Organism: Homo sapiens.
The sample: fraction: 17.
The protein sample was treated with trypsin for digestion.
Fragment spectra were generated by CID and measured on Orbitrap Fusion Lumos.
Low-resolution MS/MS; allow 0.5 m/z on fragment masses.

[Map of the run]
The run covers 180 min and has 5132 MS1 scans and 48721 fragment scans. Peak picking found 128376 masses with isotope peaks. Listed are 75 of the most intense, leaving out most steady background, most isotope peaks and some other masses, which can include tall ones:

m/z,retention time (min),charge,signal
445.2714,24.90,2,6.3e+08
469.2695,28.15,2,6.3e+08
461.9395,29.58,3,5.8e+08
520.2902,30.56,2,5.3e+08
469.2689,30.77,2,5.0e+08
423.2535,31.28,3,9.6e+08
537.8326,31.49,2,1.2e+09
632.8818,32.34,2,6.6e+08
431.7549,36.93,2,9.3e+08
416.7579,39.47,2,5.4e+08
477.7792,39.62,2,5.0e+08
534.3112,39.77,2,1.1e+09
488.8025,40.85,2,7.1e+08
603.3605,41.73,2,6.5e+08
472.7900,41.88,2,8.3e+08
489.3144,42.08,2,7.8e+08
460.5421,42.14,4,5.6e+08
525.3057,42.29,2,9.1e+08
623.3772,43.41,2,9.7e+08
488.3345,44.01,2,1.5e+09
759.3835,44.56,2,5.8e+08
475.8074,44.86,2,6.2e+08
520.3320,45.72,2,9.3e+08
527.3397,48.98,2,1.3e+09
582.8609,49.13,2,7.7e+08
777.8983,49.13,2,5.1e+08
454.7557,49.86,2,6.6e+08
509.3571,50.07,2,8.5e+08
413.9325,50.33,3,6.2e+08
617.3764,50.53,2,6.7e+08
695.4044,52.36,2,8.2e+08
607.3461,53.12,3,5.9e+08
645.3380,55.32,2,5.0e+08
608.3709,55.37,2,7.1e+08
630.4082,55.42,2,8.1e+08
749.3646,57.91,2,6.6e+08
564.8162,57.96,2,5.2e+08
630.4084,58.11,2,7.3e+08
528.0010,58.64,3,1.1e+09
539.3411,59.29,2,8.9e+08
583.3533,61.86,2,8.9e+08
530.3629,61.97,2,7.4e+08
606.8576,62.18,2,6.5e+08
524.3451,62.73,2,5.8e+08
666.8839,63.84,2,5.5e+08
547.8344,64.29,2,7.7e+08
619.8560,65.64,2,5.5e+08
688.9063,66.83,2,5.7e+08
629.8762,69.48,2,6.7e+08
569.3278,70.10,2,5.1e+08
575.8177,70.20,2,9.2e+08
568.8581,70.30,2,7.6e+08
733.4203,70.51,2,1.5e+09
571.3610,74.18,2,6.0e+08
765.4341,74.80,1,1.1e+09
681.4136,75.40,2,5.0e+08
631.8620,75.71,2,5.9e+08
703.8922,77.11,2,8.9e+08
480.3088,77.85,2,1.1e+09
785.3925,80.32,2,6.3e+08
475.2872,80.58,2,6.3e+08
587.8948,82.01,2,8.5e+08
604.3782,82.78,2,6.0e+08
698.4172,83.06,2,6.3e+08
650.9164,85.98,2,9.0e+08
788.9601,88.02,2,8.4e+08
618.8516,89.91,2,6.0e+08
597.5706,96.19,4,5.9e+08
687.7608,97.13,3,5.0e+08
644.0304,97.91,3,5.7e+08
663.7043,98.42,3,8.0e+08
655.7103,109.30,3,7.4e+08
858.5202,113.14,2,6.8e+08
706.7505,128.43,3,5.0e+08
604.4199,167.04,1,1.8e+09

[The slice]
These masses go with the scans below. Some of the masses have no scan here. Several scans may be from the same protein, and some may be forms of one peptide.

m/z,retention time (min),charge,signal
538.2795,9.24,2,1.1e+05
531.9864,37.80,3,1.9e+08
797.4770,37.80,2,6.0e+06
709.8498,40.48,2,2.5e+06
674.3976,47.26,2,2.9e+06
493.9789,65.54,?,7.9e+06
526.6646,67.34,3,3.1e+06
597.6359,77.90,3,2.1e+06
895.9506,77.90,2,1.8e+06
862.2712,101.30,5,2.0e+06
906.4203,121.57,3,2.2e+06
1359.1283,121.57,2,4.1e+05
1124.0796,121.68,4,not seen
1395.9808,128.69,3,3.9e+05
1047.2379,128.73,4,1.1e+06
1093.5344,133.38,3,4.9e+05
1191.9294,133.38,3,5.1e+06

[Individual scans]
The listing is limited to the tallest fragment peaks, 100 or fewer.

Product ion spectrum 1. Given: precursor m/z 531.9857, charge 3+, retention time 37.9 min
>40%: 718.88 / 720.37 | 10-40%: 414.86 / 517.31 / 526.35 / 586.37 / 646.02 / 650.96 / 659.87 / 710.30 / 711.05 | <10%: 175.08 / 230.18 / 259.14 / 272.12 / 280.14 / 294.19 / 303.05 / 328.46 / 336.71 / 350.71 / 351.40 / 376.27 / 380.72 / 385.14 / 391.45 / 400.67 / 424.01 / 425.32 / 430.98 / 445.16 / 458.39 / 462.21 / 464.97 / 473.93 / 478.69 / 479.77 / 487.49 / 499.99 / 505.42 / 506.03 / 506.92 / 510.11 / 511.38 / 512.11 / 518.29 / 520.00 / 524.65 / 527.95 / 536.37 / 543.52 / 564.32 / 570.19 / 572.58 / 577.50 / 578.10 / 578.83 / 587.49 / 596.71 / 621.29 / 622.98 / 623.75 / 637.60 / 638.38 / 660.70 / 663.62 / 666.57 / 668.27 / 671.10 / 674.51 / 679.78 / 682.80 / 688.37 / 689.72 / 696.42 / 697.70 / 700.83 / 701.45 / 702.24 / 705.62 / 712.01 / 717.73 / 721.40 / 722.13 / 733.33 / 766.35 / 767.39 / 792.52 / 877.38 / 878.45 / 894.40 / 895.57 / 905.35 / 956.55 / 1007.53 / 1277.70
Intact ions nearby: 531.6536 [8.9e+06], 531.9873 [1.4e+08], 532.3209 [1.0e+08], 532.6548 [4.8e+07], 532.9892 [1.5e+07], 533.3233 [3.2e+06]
What it could be: {"(tmt)-K(tmt)IQQNTFTR": "almost certain, 99%"}
From: Filamin-A (FLNA, P21333) (or a close relative)
Labelled peaks:
  294.19 b1(2+)
  414.86 b3(2+)
  526.35 p-H2O(3+)
  577.50 b6-H2O(2+)
  586.37 b6(2+)
  621.29 y5-NH3
  650.96 b7-H2O(2+)
  659.87 b7(2+)
  710.30 b8(2+)
  766.35 y6
  767.39 y6 isotope
  877.38 y7-NH3
  894.40 y7
  895.57 y7 isotope
  1007.53 y8

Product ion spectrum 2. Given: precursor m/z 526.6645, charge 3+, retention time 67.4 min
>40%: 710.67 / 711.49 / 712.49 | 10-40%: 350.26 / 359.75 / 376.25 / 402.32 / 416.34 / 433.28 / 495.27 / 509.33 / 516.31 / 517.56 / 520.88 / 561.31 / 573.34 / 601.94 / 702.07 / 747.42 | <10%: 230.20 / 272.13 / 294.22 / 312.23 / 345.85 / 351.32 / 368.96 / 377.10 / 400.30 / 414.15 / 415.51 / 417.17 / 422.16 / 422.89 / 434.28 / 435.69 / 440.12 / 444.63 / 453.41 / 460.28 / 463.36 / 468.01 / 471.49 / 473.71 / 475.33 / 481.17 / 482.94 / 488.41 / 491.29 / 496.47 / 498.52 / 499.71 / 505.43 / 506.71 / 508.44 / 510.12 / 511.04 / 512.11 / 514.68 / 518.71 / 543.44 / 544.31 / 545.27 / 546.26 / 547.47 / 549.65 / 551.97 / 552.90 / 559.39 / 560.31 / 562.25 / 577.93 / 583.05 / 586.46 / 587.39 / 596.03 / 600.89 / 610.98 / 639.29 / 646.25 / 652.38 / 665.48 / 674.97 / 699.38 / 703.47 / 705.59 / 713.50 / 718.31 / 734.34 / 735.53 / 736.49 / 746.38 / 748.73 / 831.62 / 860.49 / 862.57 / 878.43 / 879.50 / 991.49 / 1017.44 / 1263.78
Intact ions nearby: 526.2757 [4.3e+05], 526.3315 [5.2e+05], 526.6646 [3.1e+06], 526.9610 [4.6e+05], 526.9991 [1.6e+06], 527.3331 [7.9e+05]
What it could be: {"(tmt)-K(tmt)MLWQGK(tmt)": "almost certain, 99%"}
From: Arginine/serine-rich coiled-coil protein 2 (RSRC2, Q7L4I2)
Labelled peaks:
  294.22 b1(2+)
  359.75 b2(2+)
  376.25 y1
  377.10 y1 isotope
  416.34 b3(2+) or y2-NH3
  433.28 y2
  434.28 y2 isotope
  509.33 b4(2+)
  520.88 p-H2O(3+)
  544.31 y3-NH3
  545.27 y3-NH3 isotope
  559.39 a1
  561.31 y3
  562.25 y3 isotope
  573.34 b5(2+)
  587.39 b1
  601.94 b6(2+)
  718.31 b2
  747.42 y4
  831.62 b3
  860.49 y5
  991.49 y6

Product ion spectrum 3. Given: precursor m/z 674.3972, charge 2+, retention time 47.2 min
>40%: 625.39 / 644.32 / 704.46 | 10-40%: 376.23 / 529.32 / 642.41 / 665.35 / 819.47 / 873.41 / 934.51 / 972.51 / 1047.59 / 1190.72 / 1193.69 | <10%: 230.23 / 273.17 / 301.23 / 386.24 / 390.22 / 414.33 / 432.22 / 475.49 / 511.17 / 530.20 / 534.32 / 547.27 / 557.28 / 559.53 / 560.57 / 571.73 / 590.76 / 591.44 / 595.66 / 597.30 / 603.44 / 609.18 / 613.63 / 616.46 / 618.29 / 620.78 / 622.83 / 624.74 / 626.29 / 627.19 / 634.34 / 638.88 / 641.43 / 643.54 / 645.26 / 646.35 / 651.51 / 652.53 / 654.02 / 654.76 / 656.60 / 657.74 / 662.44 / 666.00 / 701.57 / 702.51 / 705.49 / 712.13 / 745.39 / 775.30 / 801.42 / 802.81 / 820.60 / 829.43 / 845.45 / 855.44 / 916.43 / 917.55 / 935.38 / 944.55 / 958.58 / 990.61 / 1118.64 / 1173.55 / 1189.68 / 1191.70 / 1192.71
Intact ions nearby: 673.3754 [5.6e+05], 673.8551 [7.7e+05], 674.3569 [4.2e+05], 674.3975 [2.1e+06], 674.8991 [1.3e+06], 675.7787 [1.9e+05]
What it could be: {"(tmt)-ALDDTQVK(tmt)": "almost certain, 99%"}
From: UDP-glucose:glycoprotein glucosyltransferase 2 (UGGT2, Q9NYU1)
Labelled peaks:
  273.17 a1
  301.23 b1
  376.23 y1
  414.33 b2
  475.49 y2
  529.32 b3
  530.20 b3 isotope
  603.44 y3
  644.32 b4
  645.26 b4 isotope
  665.35 p-H2O(2+)
  704.46 y4
  705.49 y4 isotope
  745.39 b5
  819.47 y5
  820.60 y5 isotope
  873.41 b6
  934.51 y6
  935.38 y6 isotope
  944.55 a7
  972.51 b7
  1047.59 y7

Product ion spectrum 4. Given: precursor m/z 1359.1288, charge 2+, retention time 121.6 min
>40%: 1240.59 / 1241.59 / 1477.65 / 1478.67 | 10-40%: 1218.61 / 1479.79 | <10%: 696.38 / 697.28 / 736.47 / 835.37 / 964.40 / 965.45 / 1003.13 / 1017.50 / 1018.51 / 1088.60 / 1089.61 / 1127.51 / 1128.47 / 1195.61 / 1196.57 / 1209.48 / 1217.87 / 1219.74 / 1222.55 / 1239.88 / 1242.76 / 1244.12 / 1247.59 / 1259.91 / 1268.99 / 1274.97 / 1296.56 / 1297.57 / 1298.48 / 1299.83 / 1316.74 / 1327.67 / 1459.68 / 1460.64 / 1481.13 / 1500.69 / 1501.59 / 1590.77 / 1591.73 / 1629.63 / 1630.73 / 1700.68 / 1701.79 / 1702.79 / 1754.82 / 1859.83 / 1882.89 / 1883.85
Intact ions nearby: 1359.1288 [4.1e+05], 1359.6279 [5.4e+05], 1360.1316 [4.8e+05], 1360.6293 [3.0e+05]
What it could be: {"(tmt)-DGSC(cam)SVEYIPYEAGTYSLNVTY": "highly likely, 90%"}
From: Filamin-A (FLNA, P21333)
Labelled peaks:
  696.38 y6
  697.28 y6 isotope
  835.37 b6
  964.40 b7
  965.45 b7 isotope
  1017.50 y9
  1018.51 y9 isotope
  1088.60 y10
  1089.61 y10 isotope
  1127.51 b8
  1128.47 b8 isotope
  1240.59 b9
  1241.59 b9 isotope
  1459.68 y13-H2O
  1460.64 y13-NH3
  1477.65 y13
  1500.69 b11
  1501.59 b11 isotope
  1590.77 y14
  1629.63 b12

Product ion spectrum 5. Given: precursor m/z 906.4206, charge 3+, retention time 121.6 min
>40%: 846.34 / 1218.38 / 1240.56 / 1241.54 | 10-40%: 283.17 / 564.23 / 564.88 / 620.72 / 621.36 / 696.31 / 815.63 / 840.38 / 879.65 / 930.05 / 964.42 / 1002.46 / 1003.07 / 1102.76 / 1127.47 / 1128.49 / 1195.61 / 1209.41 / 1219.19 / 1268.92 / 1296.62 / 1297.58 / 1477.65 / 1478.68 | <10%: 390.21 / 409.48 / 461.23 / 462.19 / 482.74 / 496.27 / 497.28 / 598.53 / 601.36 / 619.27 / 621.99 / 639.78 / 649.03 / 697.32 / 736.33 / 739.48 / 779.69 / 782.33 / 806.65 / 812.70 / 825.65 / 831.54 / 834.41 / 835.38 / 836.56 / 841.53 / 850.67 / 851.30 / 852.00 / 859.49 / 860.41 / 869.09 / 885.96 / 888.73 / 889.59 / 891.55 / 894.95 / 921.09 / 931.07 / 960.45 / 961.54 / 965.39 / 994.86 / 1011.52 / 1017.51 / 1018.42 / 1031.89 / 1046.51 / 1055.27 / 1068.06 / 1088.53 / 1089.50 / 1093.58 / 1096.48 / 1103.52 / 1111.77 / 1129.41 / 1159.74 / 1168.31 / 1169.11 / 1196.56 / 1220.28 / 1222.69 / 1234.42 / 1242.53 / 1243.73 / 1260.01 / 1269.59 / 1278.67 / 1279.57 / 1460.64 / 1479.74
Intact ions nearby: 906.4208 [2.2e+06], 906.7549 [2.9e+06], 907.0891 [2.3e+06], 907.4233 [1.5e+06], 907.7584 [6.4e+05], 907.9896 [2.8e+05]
Same neutral mass as scan 4, in a different charge state and at about the same time. Recurring here: that scan's b6, b7, b8, b9, y6, y9, y10 and y13.
What it could be: {"(tmt)-DGSC(cam)SVEYIPYEAGTYSLNVTY": "almost certain, 99%"}
From: Filamin-A (FLNA, P21333)
Labelled peaks:
  283.17 y2
  461.23 a3
  496.27 y4
  564.23 b8(2+)
  696.31 y6
  697.32 y6 isotope
  736.33 b5
  806.65 b12-H2O(2+)
  815.63 b12(2+)
  835.38 b6
  851.30 b13(2+)
  859.49 y7
  860.41 y7 isotope
  879.65 b14(2+)
  930.05 b15(2+)
  960.45 y8
  961.54 y8 isotope
  964.42 b7
  965.39 b7 isotope
  1002.46 b16-H2O(2+)
  1011.52 b16(2+)
  1017.51 y9
  1018.42 y9 isotope
  1055.27 b17(2+)
  1088.53 y10
  1089.50 y10 isotope
  1102.76 b18-H2O(2+)
  1127.47 b8
  1128.49 b8 isotope
  1218.38 b20(2+)
  1240.56 b9
  1241.54 b9 isotope
  1268.92 b21(2+)
  1477.65 y13
  1478.68 y13 isotope

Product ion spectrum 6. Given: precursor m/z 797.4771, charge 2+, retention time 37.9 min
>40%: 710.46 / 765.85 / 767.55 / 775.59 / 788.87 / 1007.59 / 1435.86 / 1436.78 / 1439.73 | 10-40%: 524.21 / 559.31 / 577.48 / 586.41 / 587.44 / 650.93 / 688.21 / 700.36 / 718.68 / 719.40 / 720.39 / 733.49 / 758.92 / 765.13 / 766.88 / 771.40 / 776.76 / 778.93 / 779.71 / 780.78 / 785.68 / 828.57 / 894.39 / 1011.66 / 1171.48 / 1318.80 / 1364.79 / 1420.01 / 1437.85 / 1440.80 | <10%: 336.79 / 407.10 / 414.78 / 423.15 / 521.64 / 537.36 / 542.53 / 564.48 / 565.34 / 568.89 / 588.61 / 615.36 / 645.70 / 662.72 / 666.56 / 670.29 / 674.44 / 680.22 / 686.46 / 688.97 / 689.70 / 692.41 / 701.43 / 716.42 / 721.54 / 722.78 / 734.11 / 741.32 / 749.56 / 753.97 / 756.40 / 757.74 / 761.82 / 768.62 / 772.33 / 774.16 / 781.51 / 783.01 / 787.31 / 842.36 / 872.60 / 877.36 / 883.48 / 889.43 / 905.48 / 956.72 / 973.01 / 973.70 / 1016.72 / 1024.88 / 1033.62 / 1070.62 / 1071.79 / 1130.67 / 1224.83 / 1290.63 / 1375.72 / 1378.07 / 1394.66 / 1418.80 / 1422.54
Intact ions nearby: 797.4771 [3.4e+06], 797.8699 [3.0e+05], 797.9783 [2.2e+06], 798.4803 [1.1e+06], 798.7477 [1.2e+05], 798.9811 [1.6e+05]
The same neutral mass as scan 1, at another charge and at about the same time. Shared peaks include scan 1's b6(2+), b8(2+), y7 and y8.
What it could be: {"(tmt)-K(tmt)IQQNTFTR": "almost certain, 99%"}
From: Filamin-A (FLNA, P21333) (or a close relative)
Labelled peaks:
  423.15 y3
  524.21 y4
  559.31 a1
  586.41 b6(2+)
  587.44 b1
  588.61 b1 isotope
  700.36 b2
  701.43 b2 isotope
  710.46 b8(2+)
  788.87 p-H2O(2+)
  828.57 b3
  877.36 y7-NH3
  894.39 y7
  956.72 b4
  1007.59 y8
  1070.62 b5
  1071.79 b5 isotope
  1318.80 b7
  1420.01 b8

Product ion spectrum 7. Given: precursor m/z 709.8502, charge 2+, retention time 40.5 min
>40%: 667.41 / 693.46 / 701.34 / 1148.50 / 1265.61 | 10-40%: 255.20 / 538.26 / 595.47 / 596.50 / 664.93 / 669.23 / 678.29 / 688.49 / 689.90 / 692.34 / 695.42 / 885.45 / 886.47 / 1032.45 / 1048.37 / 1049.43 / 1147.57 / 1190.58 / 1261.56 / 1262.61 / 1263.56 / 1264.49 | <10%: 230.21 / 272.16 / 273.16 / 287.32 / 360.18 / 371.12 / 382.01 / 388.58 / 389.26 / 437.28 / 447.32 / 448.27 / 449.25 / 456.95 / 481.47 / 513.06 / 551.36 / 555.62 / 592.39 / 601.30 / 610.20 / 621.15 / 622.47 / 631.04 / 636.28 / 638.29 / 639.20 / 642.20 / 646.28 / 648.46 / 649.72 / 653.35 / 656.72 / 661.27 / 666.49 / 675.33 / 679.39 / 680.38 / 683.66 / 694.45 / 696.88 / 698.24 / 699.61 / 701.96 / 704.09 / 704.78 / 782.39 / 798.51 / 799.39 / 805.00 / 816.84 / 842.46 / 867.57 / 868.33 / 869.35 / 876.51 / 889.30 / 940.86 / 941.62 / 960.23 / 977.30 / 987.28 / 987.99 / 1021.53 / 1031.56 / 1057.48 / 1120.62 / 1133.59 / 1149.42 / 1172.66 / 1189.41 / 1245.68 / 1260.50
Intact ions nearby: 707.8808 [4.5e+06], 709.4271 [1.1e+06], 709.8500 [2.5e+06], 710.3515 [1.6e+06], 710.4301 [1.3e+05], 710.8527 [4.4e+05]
What it could be: {"(tmt)-GTYSC(cam)SYVPR": "more likely than not, 80%", "none of these": "less likely, 20%"}
From: Filamin-A (FLNA, P21333), if the peptide is right
Labelled peaks:
  255.20 y2-NH3
  272.16 y2
  287.32 b1
  360.18 a2
  551.36 b3
  638.29 b4
  798.51 b5
  868.33 y7
  869.35 y7 isotope
  885.45 b6
  1048.37 b7
  1147.57 b8

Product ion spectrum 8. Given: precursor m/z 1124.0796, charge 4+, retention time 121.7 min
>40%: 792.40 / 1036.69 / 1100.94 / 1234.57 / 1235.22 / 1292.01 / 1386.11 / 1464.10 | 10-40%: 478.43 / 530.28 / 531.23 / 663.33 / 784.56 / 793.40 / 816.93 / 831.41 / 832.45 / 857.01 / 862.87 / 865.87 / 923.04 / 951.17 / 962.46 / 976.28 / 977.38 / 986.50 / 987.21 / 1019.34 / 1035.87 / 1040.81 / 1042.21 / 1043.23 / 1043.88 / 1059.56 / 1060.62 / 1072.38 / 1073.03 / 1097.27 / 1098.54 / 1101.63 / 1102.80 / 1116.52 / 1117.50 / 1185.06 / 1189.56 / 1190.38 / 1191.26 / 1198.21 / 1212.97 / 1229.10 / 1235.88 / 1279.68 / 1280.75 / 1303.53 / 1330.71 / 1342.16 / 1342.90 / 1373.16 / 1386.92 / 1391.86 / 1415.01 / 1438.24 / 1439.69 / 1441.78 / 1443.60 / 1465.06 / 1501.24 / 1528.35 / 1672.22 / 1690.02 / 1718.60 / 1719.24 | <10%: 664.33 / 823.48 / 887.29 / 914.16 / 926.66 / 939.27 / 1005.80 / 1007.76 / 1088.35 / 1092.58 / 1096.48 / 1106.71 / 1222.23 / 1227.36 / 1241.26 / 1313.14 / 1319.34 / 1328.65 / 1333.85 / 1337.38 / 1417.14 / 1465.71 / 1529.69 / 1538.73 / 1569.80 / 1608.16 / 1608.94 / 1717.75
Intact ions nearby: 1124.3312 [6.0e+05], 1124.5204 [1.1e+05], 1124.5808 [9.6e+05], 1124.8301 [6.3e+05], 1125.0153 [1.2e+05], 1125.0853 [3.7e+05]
What it could be: {"(tmt)-YGGQPVPNFPSK(tmt)LQVEPAVDTSGVQC(cam)YGPGIEGQGVFR": "almost certain, 99%"}
From: Filamin-A (FLNA, P21333)
Labelled peaks:
  478.43 y4
  663.33 y6
  664.33 y6 isotope
  784.56 y14(2+)
  792.40 y7
  793.40 y7 isotope
  831.41 b6
  832.45 b6 isotope
  962.46 y9
  986.50 b14(2+)
  1005.80 y19-NH3(2+)
  1059.56 y10
  1100.94 b16(2+)
  1116.52 y11
  1117.50 y11 isotope
  1189.56 b9
  1234.57 b19(2+)
  1279.68 y12
  1280.75 y12 isotope
  1292.01 b20(2+)
  1342.16 b21(2+)
  1386.11 b22(2+)
  1439.69 y13
  1464.10 b24(2+)
  1608.16 b26(2+)

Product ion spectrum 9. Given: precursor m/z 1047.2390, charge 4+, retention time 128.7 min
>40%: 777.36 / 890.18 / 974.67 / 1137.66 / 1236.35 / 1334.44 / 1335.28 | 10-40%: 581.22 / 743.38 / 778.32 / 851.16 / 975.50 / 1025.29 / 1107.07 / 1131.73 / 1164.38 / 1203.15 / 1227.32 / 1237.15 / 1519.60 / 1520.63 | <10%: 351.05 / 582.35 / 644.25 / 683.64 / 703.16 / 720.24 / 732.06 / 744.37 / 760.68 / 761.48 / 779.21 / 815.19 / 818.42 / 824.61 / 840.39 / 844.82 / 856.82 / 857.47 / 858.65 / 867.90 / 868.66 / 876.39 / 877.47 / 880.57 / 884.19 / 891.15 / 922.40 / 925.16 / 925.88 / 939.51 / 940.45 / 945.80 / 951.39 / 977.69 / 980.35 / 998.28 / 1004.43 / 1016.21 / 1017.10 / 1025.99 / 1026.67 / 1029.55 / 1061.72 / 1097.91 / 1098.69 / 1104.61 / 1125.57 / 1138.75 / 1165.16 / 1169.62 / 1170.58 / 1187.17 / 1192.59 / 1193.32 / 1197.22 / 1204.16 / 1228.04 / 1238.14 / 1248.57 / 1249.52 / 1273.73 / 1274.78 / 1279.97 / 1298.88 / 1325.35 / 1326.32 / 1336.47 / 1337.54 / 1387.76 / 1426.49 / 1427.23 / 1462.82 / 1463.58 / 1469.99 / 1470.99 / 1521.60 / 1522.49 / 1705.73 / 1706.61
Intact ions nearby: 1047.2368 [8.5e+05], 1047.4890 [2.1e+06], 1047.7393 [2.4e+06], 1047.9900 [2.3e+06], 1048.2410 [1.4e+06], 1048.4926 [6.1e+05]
What it could be: {"(tmt)-VEYTPYEEGLHSVDVTYDGSPVPSSPFQVPVTEGC(cam)D": "highly likely, 90%"}
From: Filamin-A (FLNA, P21333)
Labelled peaks:
  351.05 y3
  581.22 y5
  582.35 y5 isotope
  777.36 y7
  778.32 y7 isotope
  876.39 y8
  974.67 b15(2+)
  1004.43 y9
  1016.21 b16-H2O(2+)
  1025.29 b16(2+)
  1164.38 b18(2+)
  1192.59 b19(2+)
  1227.32 b20-H2O(2+)
  1236.35 b20(2+)
  1248.57 y11
  1249.52 y11 isotope
  1334.44 b22(2+)
  1519.60 y14
  1520.63 y14 isotope

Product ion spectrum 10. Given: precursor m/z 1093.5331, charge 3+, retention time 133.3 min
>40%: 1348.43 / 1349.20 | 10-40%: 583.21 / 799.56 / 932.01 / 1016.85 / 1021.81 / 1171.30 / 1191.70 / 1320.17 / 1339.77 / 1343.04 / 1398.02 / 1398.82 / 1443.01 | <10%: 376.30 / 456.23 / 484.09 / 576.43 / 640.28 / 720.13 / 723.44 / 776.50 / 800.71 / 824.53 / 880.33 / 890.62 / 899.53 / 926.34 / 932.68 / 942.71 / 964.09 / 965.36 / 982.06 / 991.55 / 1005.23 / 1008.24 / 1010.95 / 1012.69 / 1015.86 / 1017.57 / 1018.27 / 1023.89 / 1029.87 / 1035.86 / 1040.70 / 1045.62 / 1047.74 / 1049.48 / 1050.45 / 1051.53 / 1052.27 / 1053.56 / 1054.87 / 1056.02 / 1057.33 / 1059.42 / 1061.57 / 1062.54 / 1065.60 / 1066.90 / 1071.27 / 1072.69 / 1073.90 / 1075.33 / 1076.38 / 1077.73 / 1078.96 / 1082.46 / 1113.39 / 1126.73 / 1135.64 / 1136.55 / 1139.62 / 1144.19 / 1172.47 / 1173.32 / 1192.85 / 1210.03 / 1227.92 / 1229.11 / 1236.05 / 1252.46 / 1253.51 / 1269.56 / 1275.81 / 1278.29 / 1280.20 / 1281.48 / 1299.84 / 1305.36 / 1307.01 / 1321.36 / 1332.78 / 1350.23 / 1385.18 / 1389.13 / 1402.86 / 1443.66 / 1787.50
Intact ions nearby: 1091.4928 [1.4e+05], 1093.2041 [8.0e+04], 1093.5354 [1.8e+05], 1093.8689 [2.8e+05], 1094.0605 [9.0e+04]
What it could be: {"C(cam)APGVVGPAEADIDFDIIRNDNDTFTVK(tmt)": "highly likely, 90%"}
From: Filamin-A (FLNA, P21333)
Labelled peaks:
  376.30 y1
  576.43 y3
  723.44 y4
  824.53 y5
  964.09 y14(2+)
  991.55 b11-H2O
  1016.85 y26(3+)
  1021.81 y15(2+)
  1053.56 y7
  1135.64 y17(2+)
  1171.30 y18(2+)
  1236.05 y19(2+)
  1343.04 b25-H2O(2+)
  1348.43 y22(2+)
  1398.02 y23(2+)
  1402.86 b26(2+)
  1443.01 b27-H2O(2+)

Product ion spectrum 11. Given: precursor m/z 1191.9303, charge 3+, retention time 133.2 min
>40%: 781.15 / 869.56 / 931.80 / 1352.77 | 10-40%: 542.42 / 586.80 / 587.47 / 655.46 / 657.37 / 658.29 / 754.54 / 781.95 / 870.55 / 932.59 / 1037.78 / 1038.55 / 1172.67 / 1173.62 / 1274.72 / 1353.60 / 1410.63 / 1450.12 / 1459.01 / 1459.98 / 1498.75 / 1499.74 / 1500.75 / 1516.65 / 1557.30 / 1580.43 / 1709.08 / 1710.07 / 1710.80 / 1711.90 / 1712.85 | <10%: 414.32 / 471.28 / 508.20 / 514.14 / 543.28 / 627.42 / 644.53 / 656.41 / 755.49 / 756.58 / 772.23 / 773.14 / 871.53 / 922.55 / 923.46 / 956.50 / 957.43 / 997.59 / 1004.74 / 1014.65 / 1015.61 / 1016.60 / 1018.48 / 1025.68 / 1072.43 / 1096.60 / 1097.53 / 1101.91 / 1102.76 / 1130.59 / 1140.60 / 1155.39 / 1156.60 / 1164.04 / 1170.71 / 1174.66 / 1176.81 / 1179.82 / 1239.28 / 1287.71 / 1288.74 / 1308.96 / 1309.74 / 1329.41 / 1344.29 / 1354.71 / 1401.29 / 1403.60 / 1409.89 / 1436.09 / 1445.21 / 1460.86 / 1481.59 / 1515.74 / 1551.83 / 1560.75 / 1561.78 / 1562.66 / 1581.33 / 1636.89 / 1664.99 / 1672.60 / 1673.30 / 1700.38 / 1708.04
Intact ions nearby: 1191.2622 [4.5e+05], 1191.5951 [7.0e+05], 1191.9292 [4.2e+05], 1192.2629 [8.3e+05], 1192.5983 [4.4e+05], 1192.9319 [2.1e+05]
What it could be: {"(tmt)-ALGALVDSCAPGLCPDWDSWDASK(tmt)PVTNAR": "almost certain, 99%"}
From: Filamin-A (FLNA, P21333)
Labelled peaks:
  414.32 b2
  471.28 b3
  542.42 b4
  586.80 y9(2+)
  655.46 b5
  656.41 b5 isotope
  657.37 y6
  658.29 y6 isotope
  754.54 b6
  755.49 b6 isotope
  781.15 y12(2+)
  869.56 b7
  870.55 b7 isotope
  931.80 y14(2+)
  956.50 b8
  997.59 y7-NH3
  1014.65 y7
  1037.78 y16(2+)
  1130.59 b10
  1172.67 y9
  1287.71 y10
  1309.74 y22(2+)
  1352.77 y23(2+)
  1410.63 y24(2+)
  1459.01 b24(2+)
  1498.75 b25-H2O(2+)
  1516.65 y26(2+)
  1557.30 b26(2+)
  1560.75 y12
  1664.99 b28(2+)
  1700.38 b29(2+)

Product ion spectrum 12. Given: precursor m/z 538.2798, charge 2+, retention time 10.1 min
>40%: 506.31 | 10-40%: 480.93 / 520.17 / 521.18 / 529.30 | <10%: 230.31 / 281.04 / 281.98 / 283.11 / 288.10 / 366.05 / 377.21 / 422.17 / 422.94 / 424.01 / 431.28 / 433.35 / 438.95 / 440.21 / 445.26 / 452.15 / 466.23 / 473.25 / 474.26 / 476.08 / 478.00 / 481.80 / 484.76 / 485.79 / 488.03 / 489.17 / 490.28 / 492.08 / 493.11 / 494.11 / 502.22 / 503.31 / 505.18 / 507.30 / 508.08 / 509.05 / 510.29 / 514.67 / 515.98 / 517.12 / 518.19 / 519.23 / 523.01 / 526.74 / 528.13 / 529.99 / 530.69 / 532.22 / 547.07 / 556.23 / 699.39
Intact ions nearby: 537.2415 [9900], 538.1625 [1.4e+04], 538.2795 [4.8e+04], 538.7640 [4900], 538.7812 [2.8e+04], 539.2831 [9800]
What it could be: {"(tmt)-M(ox)PQNQGR": "more likely than not, 80%", "none of these": "less likely, 20%"}
From: Protein salvador homolog 1 (SAV1, Q9H4B6), if the peptide is right
Labelled peaks:
  377.21 b1
  529.30 p-H2O(2+)

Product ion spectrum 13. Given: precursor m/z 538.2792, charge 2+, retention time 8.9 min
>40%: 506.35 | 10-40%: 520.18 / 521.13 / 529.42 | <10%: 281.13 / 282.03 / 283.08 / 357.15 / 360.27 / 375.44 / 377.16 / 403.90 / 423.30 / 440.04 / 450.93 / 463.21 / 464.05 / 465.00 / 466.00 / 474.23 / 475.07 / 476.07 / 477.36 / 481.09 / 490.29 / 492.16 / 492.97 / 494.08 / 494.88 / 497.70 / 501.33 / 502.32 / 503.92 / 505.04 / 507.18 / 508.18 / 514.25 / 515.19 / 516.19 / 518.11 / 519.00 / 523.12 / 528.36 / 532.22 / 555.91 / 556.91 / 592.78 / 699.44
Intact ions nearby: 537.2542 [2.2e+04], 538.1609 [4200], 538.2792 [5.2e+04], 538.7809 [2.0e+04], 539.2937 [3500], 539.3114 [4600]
What it could be: {"(tmt)-M(ox)PQNQGR": "highly likely, 90%"}
From: Protein salvador homolog 1 (SAV1, Q9H4B6)
Labelled peaks:
  377.16 b1
  529.42 p-H2O(2+)

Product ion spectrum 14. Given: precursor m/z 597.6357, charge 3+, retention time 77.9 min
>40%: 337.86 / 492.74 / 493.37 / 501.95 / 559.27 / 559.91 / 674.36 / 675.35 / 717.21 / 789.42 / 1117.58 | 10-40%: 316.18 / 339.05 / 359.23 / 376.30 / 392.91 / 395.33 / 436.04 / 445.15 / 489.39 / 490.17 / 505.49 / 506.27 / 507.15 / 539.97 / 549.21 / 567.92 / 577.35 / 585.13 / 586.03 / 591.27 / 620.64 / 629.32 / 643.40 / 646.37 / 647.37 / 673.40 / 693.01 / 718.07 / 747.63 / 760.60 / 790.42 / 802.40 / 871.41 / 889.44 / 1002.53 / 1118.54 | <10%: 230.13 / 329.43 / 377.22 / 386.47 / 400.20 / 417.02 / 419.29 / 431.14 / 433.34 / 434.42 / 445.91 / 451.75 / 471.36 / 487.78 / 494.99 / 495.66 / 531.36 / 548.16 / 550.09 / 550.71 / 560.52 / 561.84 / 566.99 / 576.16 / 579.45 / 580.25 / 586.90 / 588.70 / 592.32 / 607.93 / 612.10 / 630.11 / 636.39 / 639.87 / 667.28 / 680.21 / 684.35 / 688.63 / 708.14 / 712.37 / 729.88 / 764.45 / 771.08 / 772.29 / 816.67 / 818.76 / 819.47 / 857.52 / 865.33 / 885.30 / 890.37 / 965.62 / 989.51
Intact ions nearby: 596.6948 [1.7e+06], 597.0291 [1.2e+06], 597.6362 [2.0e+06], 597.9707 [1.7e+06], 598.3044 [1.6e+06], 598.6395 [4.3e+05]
What it could be: {"(tmt)-QMPSESLDPAFSPR": "almost certain, 99%"}
From: BRISC complex subunit Abraxas 2 (ABRAXAS2, Q15018)
Labelled peaks:
  337.86 y6(2+)
  359.23 y3
  395.33 y7(2+)
  451.75 y8(2+)
  471.36 b2-H2O
  492.74 b7-H2O(2+)
  501.95 b7(2+)
  506.27 y4
  559.27 b8(2+)
  559.91 y10(2+)
  577.35 y5
  607.93 b9(2+)
  643.40 b10(2+)
  673.40 b4
  674.36 y6
  675.35 y6 isotope
  717.21 y13(2+) or b11(2+)
  760.60 b12(2+)
  789.42 y7
  790.42 y7 isotope
  802.40 b5
  871.41 b6-H2O
  889.44 b6
  890.37 b6 isotope
  989.51 y9
  1002.53 b7
  1117.58 b8

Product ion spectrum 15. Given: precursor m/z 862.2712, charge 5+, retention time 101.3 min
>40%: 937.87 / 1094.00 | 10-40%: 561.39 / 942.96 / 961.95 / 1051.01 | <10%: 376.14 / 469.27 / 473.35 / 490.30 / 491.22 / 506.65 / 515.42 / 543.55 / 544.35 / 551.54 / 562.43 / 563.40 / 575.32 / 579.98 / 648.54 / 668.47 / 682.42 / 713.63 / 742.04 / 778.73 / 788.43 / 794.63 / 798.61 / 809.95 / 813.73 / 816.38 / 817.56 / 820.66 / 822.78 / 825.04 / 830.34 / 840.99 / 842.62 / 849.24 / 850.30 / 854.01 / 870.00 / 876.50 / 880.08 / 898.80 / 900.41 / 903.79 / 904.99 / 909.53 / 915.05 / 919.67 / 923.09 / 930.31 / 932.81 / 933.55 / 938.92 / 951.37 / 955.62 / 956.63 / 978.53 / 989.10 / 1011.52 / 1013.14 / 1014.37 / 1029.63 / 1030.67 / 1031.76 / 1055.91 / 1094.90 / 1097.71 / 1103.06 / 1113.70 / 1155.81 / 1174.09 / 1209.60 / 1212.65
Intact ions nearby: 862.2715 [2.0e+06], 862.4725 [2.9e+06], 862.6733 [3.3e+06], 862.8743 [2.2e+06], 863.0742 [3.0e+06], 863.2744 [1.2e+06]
What it could be: {"(tmt)-SPFEVYVDK(tmt)SQGDASK(tmt)VTAQGPGLEPSGNIANK(tmt)": "highly likely, 90%"}
From: Filamin-A (FLNA, P21333)
Labelled peaks:
  490.30 y2
  491.22 y2 isotope
  515.42 y8(2+)
  561.39 y3 or b3
  579.98 y9(2+)
  788.43 y5
  942.96 b20(3+)
  961.95 b21(3+)
  1013.14 b23(3+)
  1029.63 y8
  1030.67 y8 isotope
  1051.01 b24(3+)
  1094.00 b25(3+)

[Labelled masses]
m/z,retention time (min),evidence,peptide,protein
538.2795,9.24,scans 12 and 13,(tmt)-M(ox)PQNQGR,SAV1
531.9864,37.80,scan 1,(tmt)-K(tmt)IQQNTFTR,FLNA (or a close relative)
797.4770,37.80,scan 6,(tmt)-K(tmt)IQQNTFTR,FLNA (or a close relative)
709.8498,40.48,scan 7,(tmt)-GTYSC(cam)SYVPR (uncertain),"FLNA, if the peptide is right"
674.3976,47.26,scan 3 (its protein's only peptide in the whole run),(tmt)-ALDDTQVK(tmt),UGGT2 (rests on one peptide)
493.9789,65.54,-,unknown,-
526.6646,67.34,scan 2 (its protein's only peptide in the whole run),(tmt)-K(tmt)MLWQGK(tmt),RSRC2 (rests on one peptide)
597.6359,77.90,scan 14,(tmt)-QMPSESLDPAFSPR,ABRAXAS2
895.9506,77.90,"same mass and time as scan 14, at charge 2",(tmt)-QMPSESLDPAFSPR,ABRAXAS2
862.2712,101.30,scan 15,(tmt)-SPFEVYVDK(tmt)SQGDASK(tmt)VTAQGPGLEPSGNIANK(tmt),FLNA
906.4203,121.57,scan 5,(tmt)-DGSC(cam)SVEYIPYEAGTYSLNVTY,FLNA
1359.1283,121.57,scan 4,(tmt)-DGSC(cam)SVEYIPYEAGTYSLNVTY,FLNA
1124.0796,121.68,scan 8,(tmt)-YGGQPVPNFPSK(tmt)LQVEPAVDTSGVQC(cam)YGPGIEGQGVFR,FLNA
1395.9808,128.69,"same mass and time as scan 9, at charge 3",(tmt)-VEYTPYEEGLHSVDVTYDGSPVPSSPFQVPVTEGC(cam)D,FLNA
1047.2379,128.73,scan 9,(tmt)-VEYTPYEEGLHSVDVTYDGSPVPSSPFQVPVTEGC(cam)D,FLNA
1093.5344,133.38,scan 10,C(cam)APGVVGPAEADIDFDIIRNDNDTFTVK(tmt),FLNA
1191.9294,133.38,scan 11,(tmt)-ALGALVDSCAPGLCPDWDSWDASK(tmt)PVTNAR,FLNA

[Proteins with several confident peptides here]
- Scans 1, 4, 5, 6, 8, 9, 10, 11 and 15: 7 peptides of Filamin-A (FLNA, P21333). These scans cover residues 43-51, 197-226, 368-400, 810-837, 1235-1272, 1319-1354 and 1407-1428 of its 2647 residues. 1 of the peptides could also come from a close relative. Scan 7 may belong here too.